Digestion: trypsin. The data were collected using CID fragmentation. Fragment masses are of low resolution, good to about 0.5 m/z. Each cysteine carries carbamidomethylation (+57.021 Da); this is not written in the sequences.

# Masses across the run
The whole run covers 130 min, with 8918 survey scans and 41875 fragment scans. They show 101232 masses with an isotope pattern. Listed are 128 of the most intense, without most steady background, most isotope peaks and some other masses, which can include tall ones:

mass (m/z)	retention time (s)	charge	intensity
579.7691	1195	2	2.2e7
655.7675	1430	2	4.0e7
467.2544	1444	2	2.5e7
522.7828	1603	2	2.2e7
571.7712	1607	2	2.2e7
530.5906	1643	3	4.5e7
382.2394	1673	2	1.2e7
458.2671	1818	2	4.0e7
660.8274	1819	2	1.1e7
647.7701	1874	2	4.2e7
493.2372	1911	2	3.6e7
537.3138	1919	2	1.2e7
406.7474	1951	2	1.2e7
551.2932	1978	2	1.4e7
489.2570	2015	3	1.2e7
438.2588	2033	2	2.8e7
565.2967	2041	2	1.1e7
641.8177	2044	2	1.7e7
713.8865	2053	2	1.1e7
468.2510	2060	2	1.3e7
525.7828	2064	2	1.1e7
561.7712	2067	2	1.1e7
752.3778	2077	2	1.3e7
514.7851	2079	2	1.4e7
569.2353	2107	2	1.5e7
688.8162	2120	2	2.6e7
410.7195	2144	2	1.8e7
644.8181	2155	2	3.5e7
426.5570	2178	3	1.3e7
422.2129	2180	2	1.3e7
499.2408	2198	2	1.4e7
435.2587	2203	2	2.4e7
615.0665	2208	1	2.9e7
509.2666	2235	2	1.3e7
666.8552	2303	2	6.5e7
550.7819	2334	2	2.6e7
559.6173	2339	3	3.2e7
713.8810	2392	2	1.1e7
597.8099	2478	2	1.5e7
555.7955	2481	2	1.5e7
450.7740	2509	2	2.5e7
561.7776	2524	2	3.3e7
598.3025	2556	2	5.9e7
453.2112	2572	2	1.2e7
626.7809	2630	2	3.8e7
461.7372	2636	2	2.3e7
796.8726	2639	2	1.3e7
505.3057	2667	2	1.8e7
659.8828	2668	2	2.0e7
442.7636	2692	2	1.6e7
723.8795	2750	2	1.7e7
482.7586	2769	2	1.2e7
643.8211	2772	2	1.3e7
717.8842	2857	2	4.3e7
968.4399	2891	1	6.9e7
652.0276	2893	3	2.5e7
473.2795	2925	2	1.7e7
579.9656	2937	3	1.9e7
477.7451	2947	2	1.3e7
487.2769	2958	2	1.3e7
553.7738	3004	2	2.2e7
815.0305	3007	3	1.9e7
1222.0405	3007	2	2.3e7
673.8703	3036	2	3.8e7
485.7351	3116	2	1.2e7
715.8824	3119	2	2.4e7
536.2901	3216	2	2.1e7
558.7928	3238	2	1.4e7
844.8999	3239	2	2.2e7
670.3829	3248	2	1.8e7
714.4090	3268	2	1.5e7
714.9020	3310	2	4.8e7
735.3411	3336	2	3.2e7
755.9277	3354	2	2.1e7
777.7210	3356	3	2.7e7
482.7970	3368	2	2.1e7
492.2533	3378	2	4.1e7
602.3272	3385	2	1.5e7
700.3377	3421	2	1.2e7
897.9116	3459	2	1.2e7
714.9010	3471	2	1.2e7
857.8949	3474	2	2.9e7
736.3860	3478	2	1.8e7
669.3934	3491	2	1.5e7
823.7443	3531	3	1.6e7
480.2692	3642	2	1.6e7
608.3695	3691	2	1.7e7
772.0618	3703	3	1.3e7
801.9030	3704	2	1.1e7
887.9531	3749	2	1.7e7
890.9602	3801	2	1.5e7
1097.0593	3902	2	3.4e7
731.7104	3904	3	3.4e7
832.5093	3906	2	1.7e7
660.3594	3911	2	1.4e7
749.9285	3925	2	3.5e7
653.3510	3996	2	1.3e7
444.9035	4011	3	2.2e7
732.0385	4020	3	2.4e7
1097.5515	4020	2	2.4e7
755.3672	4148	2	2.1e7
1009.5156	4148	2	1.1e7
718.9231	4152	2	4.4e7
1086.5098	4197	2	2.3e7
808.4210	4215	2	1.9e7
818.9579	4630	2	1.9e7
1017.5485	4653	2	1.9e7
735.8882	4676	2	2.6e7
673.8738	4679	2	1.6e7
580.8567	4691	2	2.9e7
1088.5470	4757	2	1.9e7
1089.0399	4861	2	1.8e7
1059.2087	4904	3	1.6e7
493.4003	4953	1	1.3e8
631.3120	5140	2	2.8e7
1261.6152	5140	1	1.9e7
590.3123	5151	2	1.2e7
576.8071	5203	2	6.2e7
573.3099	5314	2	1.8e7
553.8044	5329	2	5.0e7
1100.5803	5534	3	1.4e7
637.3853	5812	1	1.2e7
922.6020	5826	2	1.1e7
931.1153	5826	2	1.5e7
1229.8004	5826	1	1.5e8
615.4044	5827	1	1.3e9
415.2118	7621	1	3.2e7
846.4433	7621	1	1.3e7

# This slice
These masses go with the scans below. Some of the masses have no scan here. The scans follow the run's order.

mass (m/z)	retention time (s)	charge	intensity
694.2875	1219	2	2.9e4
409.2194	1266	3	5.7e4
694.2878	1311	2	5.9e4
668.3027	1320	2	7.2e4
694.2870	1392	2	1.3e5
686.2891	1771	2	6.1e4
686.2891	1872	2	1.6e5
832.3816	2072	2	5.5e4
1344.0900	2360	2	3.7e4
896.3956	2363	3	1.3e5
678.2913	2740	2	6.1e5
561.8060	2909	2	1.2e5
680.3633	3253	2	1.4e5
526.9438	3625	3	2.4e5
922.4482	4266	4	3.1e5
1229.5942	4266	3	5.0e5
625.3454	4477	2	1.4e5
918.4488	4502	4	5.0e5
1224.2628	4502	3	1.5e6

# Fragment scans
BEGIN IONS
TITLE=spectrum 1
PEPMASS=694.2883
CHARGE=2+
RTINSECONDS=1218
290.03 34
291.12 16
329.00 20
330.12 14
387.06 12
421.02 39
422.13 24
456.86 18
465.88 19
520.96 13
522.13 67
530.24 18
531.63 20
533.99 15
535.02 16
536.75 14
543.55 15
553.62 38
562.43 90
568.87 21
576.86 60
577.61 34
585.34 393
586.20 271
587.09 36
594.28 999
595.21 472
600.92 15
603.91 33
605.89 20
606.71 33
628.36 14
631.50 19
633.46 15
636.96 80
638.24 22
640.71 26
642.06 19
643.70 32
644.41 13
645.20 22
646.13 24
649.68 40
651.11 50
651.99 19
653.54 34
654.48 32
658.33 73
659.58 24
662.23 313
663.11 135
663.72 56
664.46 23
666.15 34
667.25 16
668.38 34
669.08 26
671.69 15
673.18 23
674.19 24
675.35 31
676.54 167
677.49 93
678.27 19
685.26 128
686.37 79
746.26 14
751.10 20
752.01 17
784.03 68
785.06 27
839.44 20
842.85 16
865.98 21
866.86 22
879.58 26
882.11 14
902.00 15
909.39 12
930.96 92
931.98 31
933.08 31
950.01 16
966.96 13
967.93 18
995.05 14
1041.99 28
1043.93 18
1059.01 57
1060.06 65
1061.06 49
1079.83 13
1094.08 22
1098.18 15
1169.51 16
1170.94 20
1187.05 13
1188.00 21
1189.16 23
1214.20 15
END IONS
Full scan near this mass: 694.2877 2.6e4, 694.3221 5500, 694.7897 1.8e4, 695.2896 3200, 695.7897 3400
Identified fragments: 290.03 y2, 421.02 y3, 522.13 y4, 594.28 y9++, 603.91 b5, 636.96 y5, 685.26 precursor-H2O++, 751.10 b6, 784.03 y6, 785.06 y6 isotope, 865.98 b7, 930.96 y7, 931.98 y7 isotope, 1059.01 y8
Peptide: TVQQM[Oxidation]M[Oxidation]DTMDR
Certainty: secure

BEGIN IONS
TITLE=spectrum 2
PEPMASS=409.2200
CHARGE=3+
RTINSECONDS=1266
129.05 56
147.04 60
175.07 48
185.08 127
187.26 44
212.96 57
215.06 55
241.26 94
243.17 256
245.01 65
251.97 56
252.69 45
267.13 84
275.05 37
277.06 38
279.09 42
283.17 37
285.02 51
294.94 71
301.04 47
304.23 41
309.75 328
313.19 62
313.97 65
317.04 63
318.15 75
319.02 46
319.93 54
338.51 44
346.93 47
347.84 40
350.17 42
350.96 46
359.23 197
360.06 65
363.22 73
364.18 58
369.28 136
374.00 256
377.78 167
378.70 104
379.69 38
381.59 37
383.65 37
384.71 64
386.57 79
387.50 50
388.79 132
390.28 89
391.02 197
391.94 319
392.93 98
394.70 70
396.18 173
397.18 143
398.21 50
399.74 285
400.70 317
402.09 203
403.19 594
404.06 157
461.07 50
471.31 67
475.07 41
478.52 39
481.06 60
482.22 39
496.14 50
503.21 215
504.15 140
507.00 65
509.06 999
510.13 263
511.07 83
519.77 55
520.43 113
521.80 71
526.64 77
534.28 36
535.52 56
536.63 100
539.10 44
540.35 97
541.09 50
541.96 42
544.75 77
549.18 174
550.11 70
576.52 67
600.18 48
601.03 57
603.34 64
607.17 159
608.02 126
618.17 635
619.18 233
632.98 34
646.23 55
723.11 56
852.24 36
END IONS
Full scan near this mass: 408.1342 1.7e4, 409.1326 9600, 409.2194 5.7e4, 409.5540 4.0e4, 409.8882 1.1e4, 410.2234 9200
Identified fragments: 147.04 y1, 275.05 y2, 309.75 y5++, 359.23 y6++, 374.00 y3, 403.19 precursor-H2O+++, 503.21 y4, 509.06 b4, 510.13 b4 isotope, 540.35 b9++, 618.17 y5, 619.18 y5 isotope, 723.11 b6, 852.24 b7
Peptide: HEEIVDEVKK
Certainty: secure

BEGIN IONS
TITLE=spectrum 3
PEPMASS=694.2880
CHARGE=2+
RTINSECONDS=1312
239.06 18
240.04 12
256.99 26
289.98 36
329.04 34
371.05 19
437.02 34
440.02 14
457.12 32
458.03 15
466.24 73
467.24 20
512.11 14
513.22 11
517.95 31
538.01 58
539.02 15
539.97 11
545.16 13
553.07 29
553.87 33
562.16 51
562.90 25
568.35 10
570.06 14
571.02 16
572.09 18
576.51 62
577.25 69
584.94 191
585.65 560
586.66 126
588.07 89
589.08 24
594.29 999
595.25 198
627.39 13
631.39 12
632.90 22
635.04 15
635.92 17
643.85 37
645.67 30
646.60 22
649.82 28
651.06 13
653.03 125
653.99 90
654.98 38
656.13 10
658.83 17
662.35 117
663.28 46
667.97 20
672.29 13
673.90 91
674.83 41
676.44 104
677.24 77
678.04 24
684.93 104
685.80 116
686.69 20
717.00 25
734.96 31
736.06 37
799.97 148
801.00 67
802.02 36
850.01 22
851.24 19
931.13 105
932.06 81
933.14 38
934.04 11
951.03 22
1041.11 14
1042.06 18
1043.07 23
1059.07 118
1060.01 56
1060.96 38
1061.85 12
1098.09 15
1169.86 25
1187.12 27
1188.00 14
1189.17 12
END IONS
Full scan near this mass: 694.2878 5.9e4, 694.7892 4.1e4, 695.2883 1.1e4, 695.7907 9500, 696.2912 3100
The same precursor as scan 1, but 2 min later. A modification may sit on another residue here, which would move the fragments between the two sites. The peaks in common include scan 1's y2, y7, y8 and y9++.
Identified fragments: 289.98 y2, 329.04 b3, 437.02 y3, 457.12 b4, 538.01 y4, 539.02 y4 isotope, 584.94 y9-H2O++, 588.07 b5, 589.08 b5 isotope, 594.29 y9++, 653.03 y5, 684.93 precursor-H2O++, 799.97 y6, 801.00 y6 isotope, 850.01 b7, 931.13 y7, 1059.07 y8, 1060.01 y8 isotope
Peptide: TVQQMM[Oxidation]DTM[Oxidation]DR
Certainty: secure

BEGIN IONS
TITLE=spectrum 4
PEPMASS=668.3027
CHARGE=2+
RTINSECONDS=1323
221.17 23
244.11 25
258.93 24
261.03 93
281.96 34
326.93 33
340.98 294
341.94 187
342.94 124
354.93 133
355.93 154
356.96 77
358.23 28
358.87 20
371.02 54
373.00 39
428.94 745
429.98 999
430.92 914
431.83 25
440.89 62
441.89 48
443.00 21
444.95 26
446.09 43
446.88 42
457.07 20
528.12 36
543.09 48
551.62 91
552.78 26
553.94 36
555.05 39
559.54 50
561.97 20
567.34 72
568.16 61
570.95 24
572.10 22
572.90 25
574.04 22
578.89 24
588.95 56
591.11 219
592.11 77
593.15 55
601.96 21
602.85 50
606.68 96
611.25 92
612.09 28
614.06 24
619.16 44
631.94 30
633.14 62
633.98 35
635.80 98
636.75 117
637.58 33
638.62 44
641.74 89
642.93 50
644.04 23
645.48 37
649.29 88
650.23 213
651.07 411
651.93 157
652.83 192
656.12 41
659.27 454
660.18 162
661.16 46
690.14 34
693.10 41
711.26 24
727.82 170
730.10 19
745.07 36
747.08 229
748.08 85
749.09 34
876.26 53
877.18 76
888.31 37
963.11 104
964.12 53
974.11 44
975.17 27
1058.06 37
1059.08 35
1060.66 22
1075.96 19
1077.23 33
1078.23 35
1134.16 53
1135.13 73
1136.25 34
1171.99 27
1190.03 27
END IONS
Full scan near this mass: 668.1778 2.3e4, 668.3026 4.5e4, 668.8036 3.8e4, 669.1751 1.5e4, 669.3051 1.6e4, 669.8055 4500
Identified fragments: 258.93 b3, 261.03 y2, 354.93 b4-H2O, 355.93 b4-NH3 or y3-H2O, 373.00 b4, 570.95 b6-H2O, 588.95 b6, 591.11 y5, 592.11 y5 isotope, 611.25 y12++, 659.27 precursor-H2O++, 690.14 y6, 730.10 y7-NH3, 745.07 b8, 747.08 y7, 748.08 y7 isotope, 876.26 y8, 963.11 y9, 964.12 y9 isotope, 1077.23 y10
Peptide: NSGNSEGVCGINK
Certainty: secure

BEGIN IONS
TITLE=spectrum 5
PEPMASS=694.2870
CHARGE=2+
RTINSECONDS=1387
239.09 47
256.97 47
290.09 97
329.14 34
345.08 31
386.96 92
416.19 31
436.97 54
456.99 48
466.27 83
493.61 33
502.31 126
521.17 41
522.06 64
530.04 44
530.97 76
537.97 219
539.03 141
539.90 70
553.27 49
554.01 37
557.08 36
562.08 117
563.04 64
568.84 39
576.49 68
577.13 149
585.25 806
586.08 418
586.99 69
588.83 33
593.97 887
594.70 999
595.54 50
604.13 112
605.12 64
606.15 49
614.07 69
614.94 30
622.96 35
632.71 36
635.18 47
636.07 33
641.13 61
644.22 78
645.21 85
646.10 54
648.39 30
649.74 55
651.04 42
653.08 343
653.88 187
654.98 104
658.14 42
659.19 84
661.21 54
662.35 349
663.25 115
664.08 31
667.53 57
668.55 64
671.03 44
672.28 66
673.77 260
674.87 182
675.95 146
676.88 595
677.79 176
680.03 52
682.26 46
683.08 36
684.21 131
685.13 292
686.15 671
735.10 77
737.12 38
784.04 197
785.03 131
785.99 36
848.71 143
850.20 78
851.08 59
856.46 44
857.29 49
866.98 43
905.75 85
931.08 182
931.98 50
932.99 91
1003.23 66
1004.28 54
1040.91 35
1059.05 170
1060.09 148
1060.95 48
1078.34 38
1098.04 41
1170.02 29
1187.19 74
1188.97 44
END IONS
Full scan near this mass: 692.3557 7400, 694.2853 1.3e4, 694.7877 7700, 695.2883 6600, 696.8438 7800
Same precursor as scan 3. A modification may sit on another residue here, which would move the fragments between the two sites. Shared peaks include scan 3's b7, y2, y3, y4, y5, y7, y8 and y9++.
Identified fragments: 290.09 y2, 436.97 y3, 456.99 b4, 466.27 y7++, 537.97 y4, 585.25 y9-H2O++, 594.70 y9++, 604.13 b5, 653.08 y5, 653.88 y5 isotope, 685.13 precursor-H2O++, 686.15 precursor-NH3++, 735.10 b6, 784.04 y6, 850.20 b7, 931.08 y7, 931.98 y7 isotope, 1059.05 y8, 1187.19 y9
Peptide: TVQQM[Oxidation]MDTM[Oxidation]DR
Certainty: secure

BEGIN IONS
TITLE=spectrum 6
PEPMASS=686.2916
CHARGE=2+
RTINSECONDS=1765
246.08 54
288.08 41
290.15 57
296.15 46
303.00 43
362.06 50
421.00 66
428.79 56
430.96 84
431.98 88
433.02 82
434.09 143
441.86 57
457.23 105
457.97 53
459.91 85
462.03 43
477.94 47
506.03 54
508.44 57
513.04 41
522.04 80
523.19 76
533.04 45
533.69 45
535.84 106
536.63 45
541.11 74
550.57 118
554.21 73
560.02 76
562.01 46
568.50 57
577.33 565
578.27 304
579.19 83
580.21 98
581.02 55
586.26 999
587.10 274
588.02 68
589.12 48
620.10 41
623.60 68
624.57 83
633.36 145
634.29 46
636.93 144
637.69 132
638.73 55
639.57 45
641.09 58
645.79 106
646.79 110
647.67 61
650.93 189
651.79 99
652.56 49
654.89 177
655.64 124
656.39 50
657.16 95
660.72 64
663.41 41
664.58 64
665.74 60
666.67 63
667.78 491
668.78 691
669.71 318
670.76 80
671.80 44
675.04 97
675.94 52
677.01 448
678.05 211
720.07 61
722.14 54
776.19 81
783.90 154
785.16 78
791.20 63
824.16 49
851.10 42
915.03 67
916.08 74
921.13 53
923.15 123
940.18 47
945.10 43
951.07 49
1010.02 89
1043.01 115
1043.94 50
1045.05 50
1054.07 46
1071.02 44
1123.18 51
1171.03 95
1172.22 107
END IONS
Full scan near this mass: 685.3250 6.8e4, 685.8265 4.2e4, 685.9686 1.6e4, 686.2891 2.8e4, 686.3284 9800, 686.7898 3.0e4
Compared with scan 5, this peptide measures about 15.99 Da lighter. Recurring here: that scan's y6. Moved by the same mass: scan 5's y3 to 421.00, y4 to 522.04, y5 to 636.93, y7 to 915.03, y8 to 1043.01.
Identified fragments: 421.00 y3, 522.04 y4, 586.26 y9++, 636.93 y5, 677.01 precursor-H2O++, 783.90 y6, 915.03 y7, 923.15 a8, 951.07 b8, 1043.01 y8, 1043.94 y8 isotope, 1171.03 y9
Peptide: TVQQMM[Oxidation]DTMDR
Certainty: favoured
Also possible: TVQQM[Oxidation]MDTMDR (outside chance)
These differ only in where the modification sits.

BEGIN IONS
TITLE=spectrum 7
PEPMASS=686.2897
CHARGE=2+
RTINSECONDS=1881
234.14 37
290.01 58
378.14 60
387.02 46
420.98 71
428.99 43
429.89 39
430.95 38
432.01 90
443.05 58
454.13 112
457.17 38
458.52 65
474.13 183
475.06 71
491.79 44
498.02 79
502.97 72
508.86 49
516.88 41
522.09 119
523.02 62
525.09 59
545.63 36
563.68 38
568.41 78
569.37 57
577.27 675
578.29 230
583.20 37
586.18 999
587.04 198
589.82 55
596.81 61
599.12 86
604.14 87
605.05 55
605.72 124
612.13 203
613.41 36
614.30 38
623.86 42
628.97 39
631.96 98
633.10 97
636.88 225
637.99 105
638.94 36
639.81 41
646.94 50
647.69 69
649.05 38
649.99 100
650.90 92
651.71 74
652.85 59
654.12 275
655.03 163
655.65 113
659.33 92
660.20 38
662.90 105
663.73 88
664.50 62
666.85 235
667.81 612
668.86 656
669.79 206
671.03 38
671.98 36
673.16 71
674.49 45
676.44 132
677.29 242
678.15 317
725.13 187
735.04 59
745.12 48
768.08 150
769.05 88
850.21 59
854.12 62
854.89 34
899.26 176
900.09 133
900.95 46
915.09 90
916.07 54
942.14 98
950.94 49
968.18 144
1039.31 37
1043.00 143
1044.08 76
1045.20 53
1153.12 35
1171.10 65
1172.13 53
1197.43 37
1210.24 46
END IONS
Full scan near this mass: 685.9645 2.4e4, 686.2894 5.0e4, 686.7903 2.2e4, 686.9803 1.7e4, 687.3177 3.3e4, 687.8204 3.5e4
Against scan 5, this peptide measures about 15.99 Da lighter. Shared peaks include that scan's b4, b5, b6, b7 and y2. Shifted by that mass: that scan's y3 to 420.98, y4 to 522.09, y5 to 636.88, y6 to 768.08, y7 to 915.09.
Identified fragments: 290.01 y2, 420.98 y3, 428.99 a4, 457.17 b4, 522.09 y4, 577.27 y9-H2O++, 586.18 y9++, 604.14 b5, 636.88 y5, 637.99 y5 isotope, 677.29 precursor-H2O++, 678.15 precursor-NH3++, 735.04 b6, 768.08 y6, 769.05 y6 isotope, 850.21 b7, 915.09 y7, 916.07 y7 isotope, 1043.00 y8, 1044.08 y8 isotope, 1153.12 y9-H2O, 1171.10 y9, 1172.13 y9 isotope
Peptide: TVQQM[Oxidation]MDTMDR
Certainty: secure

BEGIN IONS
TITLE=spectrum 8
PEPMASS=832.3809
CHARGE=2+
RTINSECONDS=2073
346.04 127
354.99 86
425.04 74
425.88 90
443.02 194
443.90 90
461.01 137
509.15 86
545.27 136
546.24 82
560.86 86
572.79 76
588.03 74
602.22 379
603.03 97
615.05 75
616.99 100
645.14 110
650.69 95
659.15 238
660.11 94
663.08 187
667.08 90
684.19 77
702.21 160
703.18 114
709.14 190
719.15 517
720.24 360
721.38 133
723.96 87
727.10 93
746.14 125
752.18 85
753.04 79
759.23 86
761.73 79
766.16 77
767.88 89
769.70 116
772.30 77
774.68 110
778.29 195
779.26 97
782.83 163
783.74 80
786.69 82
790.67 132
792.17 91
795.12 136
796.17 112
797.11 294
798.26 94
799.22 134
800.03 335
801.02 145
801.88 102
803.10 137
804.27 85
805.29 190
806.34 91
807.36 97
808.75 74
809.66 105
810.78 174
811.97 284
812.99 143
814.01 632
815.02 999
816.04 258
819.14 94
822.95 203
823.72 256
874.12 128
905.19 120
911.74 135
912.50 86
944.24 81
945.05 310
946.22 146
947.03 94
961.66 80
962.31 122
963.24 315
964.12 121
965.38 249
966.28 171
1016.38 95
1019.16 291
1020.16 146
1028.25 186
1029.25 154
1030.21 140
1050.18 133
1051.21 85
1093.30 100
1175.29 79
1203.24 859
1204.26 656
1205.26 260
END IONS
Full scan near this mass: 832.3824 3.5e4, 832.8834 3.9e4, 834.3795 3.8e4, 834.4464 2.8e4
Identified fragments: 346.04 y4, 443.02 b5-H2O, 461.01 b5, 509.15 y5, 602.22 y13++, 616.99 a7, 645.14 b7, 684.19 b8-H2O, 719.15 y7, 811.97 b10-H2O, 905.19 y9, 945.05 b11, 946.22 b11 isotope, 962.31 y10, 1019.16 y11, 1020.16 y11 isotope, 1203.24 y13, 1204.26 y13 isotope
Peptide: DGSSNPSGGADPLYAGAK
Certainty: secure

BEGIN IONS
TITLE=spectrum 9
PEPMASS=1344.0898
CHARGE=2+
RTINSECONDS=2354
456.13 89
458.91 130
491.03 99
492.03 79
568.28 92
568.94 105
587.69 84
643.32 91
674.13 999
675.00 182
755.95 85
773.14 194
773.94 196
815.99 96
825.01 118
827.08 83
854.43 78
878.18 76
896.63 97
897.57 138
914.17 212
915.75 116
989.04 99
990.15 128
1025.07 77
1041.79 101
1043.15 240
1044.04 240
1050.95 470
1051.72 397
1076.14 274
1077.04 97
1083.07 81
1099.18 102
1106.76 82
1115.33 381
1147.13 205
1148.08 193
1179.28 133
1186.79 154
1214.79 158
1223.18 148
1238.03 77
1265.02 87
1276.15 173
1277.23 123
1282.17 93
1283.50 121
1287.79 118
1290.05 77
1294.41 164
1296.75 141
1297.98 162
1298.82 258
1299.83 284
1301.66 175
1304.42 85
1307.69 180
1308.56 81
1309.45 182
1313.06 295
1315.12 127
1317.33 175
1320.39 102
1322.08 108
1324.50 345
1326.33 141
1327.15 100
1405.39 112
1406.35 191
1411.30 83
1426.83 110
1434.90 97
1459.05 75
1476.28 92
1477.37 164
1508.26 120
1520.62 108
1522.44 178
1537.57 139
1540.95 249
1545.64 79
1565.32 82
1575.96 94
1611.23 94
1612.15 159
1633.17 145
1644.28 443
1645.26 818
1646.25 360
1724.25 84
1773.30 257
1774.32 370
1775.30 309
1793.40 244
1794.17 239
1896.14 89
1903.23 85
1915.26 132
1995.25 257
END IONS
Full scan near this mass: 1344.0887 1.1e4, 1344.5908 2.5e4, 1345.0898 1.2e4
Identified fragments: 458.91 b4, 568.94 b5-H2O, 674.13 y6, 675.00 y6 isotope, 773.14 y7, 878.18 y17-H2O++, 914.17 b8, 989.04 y9, 1025.07 b9-H2O, 1043.15 b9, 1050.95 y20++, 1076.14 y10, 1077.04 y10 isotope, 1115.33 y21++, 1147.13 y11, 1179.28 y22++, 1214.79 y23++, 1276.15 y12, 1277.23 y12 isotope, 1282.17 b12, 1405.39 y13, 1411.30 b13, 1476.28 y14, 1522.44 b14-H2O, 1611.23 b15, 1644.28 y16
Peptide: EEAEQPTEEPAAEEASSEVPAEKTE
Certainty: secure

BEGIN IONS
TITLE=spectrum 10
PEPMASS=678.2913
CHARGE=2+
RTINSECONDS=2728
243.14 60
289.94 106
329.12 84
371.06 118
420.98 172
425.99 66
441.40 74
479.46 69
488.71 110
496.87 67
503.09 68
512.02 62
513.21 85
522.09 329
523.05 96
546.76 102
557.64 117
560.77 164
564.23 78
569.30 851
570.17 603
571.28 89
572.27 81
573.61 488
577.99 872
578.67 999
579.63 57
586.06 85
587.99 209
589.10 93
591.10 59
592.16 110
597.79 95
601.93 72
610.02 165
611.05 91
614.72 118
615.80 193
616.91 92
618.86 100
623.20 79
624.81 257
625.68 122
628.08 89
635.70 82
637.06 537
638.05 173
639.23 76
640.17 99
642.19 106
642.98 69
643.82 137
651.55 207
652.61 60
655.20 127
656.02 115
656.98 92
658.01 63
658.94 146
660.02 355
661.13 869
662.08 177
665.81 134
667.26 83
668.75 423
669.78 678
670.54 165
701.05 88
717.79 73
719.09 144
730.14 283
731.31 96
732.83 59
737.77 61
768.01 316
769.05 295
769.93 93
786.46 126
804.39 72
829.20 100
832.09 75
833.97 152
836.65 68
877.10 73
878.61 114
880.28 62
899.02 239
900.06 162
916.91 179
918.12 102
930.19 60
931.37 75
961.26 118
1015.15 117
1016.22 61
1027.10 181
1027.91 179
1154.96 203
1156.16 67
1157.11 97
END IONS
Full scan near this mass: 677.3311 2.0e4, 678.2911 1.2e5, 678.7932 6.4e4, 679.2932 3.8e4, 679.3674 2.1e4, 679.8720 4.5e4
Relative to scan 7, this peptide measures about 16.00 Da lighter. The peaks in common include that scan's y2, y3, y4, y5 and y6. Moved by the same mass: that scan's b5 to 587.99, b6 to 719.09, b7 to 833.97, y7 to 899.02, y8 to 1027.10.
Identified fragments: 289.94 y2, 329.12 b3, 420.98 y3, 522.09 y4, 523.05 y4 isotope, 578.67 y9++, 587.99 b5, 589.10 b5 isotope, 637.06 y5, 638.05 y5 isotope, 701.05 b6-H2O, 719.09 b6, 768.01 y6, 833.97 b7, 899.02 y7, 900.06 y7 isotope, 1027.10 y8
Peptide: TVQQMMDTMDR
Certainty: secure

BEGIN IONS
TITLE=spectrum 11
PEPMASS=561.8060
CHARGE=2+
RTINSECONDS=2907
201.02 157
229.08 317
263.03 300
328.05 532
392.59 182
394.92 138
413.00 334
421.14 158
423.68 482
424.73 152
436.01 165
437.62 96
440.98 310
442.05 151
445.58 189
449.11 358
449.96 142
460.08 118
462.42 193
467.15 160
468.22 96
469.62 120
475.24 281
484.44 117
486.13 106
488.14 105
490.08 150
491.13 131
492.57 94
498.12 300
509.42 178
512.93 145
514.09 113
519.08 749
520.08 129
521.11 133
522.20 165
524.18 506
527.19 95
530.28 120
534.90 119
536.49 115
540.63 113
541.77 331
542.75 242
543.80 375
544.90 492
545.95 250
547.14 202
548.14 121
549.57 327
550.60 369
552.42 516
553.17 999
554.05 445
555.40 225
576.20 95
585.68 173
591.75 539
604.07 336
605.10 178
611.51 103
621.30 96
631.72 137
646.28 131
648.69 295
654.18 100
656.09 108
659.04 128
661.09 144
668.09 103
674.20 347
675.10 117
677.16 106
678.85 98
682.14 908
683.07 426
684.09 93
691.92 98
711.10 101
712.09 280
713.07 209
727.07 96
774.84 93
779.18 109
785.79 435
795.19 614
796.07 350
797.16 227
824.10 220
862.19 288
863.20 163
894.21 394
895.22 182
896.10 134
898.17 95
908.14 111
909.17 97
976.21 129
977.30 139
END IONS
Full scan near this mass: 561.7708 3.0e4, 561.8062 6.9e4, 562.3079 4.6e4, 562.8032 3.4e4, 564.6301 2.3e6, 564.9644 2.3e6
Identified fragments: 201.02 a2, 229.08 b2, 328.05 b3, 440.98 b4, 519.08 y5, 520.08 y5 isotope, 552.42 precursor-H2O++, 604.07 b5, 605.10 b5 isotope, 661.09 b6, 682.14 y6, 683.07 y6 isotope, 795.19 y7, 796.07 y7 isotope, 894.21 y8, 895.22 y8 isotope, 976.21 b9
Peptide: LDVIYGSLDK
Certainty: secure

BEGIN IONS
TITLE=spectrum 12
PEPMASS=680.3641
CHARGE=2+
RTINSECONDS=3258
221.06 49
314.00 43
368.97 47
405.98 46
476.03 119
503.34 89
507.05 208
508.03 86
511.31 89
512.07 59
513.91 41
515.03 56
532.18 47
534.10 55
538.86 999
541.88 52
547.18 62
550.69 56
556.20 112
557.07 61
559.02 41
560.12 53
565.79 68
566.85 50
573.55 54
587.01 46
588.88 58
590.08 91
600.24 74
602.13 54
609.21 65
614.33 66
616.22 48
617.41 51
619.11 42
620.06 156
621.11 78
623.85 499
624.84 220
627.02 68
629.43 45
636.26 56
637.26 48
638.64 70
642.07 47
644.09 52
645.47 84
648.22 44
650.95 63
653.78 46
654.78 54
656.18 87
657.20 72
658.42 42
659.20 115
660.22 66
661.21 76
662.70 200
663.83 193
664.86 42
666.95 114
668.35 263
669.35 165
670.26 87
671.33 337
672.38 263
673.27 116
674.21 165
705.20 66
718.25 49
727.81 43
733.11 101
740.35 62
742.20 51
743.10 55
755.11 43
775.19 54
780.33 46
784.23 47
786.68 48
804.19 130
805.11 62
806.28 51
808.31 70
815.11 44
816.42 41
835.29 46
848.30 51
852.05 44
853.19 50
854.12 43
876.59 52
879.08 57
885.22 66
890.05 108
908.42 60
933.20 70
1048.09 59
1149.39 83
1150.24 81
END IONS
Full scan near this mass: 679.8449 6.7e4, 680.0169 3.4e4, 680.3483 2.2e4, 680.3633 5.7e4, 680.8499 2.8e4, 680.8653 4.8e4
Identified fragments: 405.98 y3, 507.05 y4, 508.03 y4 isotope, 556.20 b5, 602.13 y5-H2O, 620.06 y5, 621.11 y5 isotope, 623.85 y11++, 627.02 b6, 671.33 precursor-H2O++, 733.11 y6, 804.19 y7, 805.11 y7 isotope, 835.29 b8-H2O, 853.19 b8, 933.20 y8, 1149.39 y10
Peptide: LPTDEALLTQMK
Certainty: secure

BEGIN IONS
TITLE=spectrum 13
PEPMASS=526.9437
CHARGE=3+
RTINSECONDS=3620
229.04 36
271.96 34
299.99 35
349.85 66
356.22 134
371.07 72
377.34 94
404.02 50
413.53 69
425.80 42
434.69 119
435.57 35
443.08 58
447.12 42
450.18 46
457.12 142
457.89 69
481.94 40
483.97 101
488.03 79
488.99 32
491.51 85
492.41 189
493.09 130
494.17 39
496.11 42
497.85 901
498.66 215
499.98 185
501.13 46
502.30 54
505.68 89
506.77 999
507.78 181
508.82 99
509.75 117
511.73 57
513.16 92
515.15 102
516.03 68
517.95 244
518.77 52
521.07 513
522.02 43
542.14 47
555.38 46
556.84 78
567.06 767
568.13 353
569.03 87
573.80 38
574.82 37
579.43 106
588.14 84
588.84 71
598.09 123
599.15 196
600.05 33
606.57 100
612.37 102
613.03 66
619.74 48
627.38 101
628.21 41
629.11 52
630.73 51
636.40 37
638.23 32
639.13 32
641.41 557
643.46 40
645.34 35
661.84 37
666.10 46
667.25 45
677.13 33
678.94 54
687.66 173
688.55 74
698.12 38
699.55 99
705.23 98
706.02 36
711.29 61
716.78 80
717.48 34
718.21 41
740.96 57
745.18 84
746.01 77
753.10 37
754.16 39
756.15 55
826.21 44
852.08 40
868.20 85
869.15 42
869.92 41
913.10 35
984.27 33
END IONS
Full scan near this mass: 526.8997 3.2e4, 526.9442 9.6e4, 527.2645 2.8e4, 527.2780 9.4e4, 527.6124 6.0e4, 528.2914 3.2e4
Identified fragments: 356.22 b6++, 377.34 y6++, 434.69 y7++, 457.12 b8++, 491.51 y8++, 497.85 b9-H2O++, 506.77 b9++, 521.07 precursor-H2O+++, 567.06 y4, 568.13 y4 isotope, 579.43 b10-H2O++, 716.78 b12++
Peptide: HILSFIDSVYQEK
Certainty: probable

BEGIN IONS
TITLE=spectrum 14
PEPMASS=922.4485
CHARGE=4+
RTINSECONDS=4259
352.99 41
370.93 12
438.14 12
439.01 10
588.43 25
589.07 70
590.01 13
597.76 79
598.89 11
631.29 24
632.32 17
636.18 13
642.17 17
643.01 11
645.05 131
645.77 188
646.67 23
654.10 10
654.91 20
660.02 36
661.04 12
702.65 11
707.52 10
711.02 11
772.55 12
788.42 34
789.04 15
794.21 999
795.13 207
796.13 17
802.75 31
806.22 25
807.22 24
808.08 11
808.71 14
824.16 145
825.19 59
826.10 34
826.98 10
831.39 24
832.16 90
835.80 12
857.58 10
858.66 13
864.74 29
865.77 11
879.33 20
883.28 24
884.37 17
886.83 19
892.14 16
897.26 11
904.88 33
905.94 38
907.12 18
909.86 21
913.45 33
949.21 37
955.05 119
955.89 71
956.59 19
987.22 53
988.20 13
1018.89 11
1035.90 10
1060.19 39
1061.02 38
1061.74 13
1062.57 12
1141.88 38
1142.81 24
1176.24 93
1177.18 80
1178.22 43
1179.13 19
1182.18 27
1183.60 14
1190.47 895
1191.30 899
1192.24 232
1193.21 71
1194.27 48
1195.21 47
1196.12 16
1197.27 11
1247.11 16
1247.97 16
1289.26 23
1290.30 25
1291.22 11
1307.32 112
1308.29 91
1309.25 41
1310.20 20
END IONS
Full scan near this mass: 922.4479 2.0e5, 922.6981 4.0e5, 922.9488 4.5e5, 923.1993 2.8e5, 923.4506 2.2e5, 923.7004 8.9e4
Identified fragments: 794.21 y21+++, 806.22 b9-H2O, 824.16 b9, 825.19 b9 isotope, 864.74 y16++, 883.28 y9, 884.37 y9 isotope, 955.05 y26+++, 1060.19 y19++, 1141.88 y20++, 1176.24 b13-H2O, 1177.18 b13-H2O isotope, 1190.47 y21++, 1307.32 b14, 1308.29 b14 isotope
Peptide: APIGVGDTIPDGTLPYFDENDQM[Oxidation]QNVSIHSLAAGK
Certainty: probable

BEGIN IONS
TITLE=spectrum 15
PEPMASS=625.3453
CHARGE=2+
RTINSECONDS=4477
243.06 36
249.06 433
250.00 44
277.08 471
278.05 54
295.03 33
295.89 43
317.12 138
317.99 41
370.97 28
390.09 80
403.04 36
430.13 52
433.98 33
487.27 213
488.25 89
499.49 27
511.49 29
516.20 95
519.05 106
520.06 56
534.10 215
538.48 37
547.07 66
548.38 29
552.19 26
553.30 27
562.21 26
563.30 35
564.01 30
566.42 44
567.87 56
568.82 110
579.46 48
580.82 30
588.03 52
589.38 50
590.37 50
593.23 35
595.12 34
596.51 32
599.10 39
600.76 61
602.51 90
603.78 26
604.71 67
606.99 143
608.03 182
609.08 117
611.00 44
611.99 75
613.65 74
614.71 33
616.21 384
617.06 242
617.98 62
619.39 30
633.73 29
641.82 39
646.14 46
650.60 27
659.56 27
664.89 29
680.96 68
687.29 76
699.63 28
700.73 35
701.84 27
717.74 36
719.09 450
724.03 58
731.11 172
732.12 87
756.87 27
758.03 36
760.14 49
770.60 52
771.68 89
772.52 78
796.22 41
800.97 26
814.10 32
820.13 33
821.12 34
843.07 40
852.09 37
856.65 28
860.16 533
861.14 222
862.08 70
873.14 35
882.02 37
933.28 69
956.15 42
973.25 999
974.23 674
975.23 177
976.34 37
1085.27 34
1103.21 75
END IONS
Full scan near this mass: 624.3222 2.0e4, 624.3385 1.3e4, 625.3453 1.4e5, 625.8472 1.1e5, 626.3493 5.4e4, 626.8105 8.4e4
Identified fragments: 249.06 a2, 277.08 b2, 317.12 y3, 390.09 b3, 430.13 y4, 487.27 y8++, 519.05 b4, 568.82 y9++, 731.11 y6, 732.12 y6 isotope, 820.13 b6, 860.16 y7, 861.14 y7 isotope, 933.28 b7, 973.25 y8, 974.23 y8 isotope
Peptide: LYIEDWIGLK
Certainty: secure

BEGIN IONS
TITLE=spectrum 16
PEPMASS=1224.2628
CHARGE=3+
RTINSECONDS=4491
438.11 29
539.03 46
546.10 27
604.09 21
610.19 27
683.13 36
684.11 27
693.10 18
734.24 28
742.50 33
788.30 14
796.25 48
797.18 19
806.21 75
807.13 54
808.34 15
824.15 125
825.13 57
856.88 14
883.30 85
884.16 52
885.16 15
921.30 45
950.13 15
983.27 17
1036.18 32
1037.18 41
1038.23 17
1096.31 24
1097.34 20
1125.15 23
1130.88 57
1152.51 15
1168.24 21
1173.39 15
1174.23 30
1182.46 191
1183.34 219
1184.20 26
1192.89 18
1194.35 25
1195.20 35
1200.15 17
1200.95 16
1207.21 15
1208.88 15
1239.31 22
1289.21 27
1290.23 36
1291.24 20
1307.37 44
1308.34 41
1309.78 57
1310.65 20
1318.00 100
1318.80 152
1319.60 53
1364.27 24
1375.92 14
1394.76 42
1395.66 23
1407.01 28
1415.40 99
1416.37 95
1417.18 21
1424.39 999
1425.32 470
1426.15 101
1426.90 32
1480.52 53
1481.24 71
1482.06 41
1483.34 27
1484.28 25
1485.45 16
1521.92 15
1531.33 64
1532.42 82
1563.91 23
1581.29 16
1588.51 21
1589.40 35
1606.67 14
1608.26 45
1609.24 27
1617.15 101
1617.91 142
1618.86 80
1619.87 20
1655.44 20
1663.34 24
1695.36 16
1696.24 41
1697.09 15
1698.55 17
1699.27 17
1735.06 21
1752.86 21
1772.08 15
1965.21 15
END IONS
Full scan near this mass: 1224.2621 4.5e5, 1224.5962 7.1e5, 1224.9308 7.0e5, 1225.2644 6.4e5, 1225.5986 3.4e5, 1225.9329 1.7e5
Identified fragments: 438.11 b5, 610.19 b7, 742.50 y14++, 883.30 y9, 884.16 y9 isotope, 1037.18 b20++, 1182.46 y21++, 1239.31 y22++, 1318.00 y24++, 1394.76 b26++, 1415.40 y26-H2O++, 1424.39 y26++, 1531.33 y28++, 1617.15 y30++, 1663.34 b31++
Peptide: APIGVGDTIPDGTLPYFDENDQMQNVSIHSLAAGK
Certainty: secure

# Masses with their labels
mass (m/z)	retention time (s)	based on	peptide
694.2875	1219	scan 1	TVQQM[Oxidation]M[Oxidation]DTMDR
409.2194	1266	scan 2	HEEIVDEVKK
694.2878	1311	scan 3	TVQQMM[Oxidation]DTM[Oxidation]DR
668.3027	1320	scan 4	NSGNSEGVCGINK
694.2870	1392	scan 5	TVQQM[Oxidation]MDTM[Oxidation]DR
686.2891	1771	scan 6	TVQQMM[Oxidation]DTMDR (site uncertain)
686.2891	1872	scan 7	TVQQM[Oxidation]MDTMDR
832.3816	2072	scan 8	DGSSNPSGGADPLYAGAK
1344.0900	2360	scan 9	EEAEQPTEEPAAEEASSEVPAEKTE
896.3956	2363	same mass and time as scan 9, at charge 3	EEAEQPTEEPAAEEASSEVPAEKTE
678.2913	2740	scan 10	TVQQMMDTMDR
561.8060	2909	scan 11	LDVIYGSLDK
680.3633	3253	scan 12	LPTDEALLTQMK
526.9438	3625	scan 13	HILSFIDSVYQEK
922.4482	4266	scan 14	APIGVGDTIPDGTLPYFDENDQM[Oxidation]QNVSIHSLAAGK
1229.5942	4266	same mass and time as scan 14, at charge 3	APIGVGDTIPDGTLPYFDENDQM[Oxidation]QNVSIHSLAAGK
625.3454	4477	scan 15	LYIEDWIGLK
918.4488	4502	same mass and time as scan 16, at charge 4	APIGVGDTIPDGTLPYFDENDQMQNVSIHSLAAGK
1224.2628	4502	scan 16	APIGVGDTIPDGTLPYFDENDQMQNVSIHSLAAGK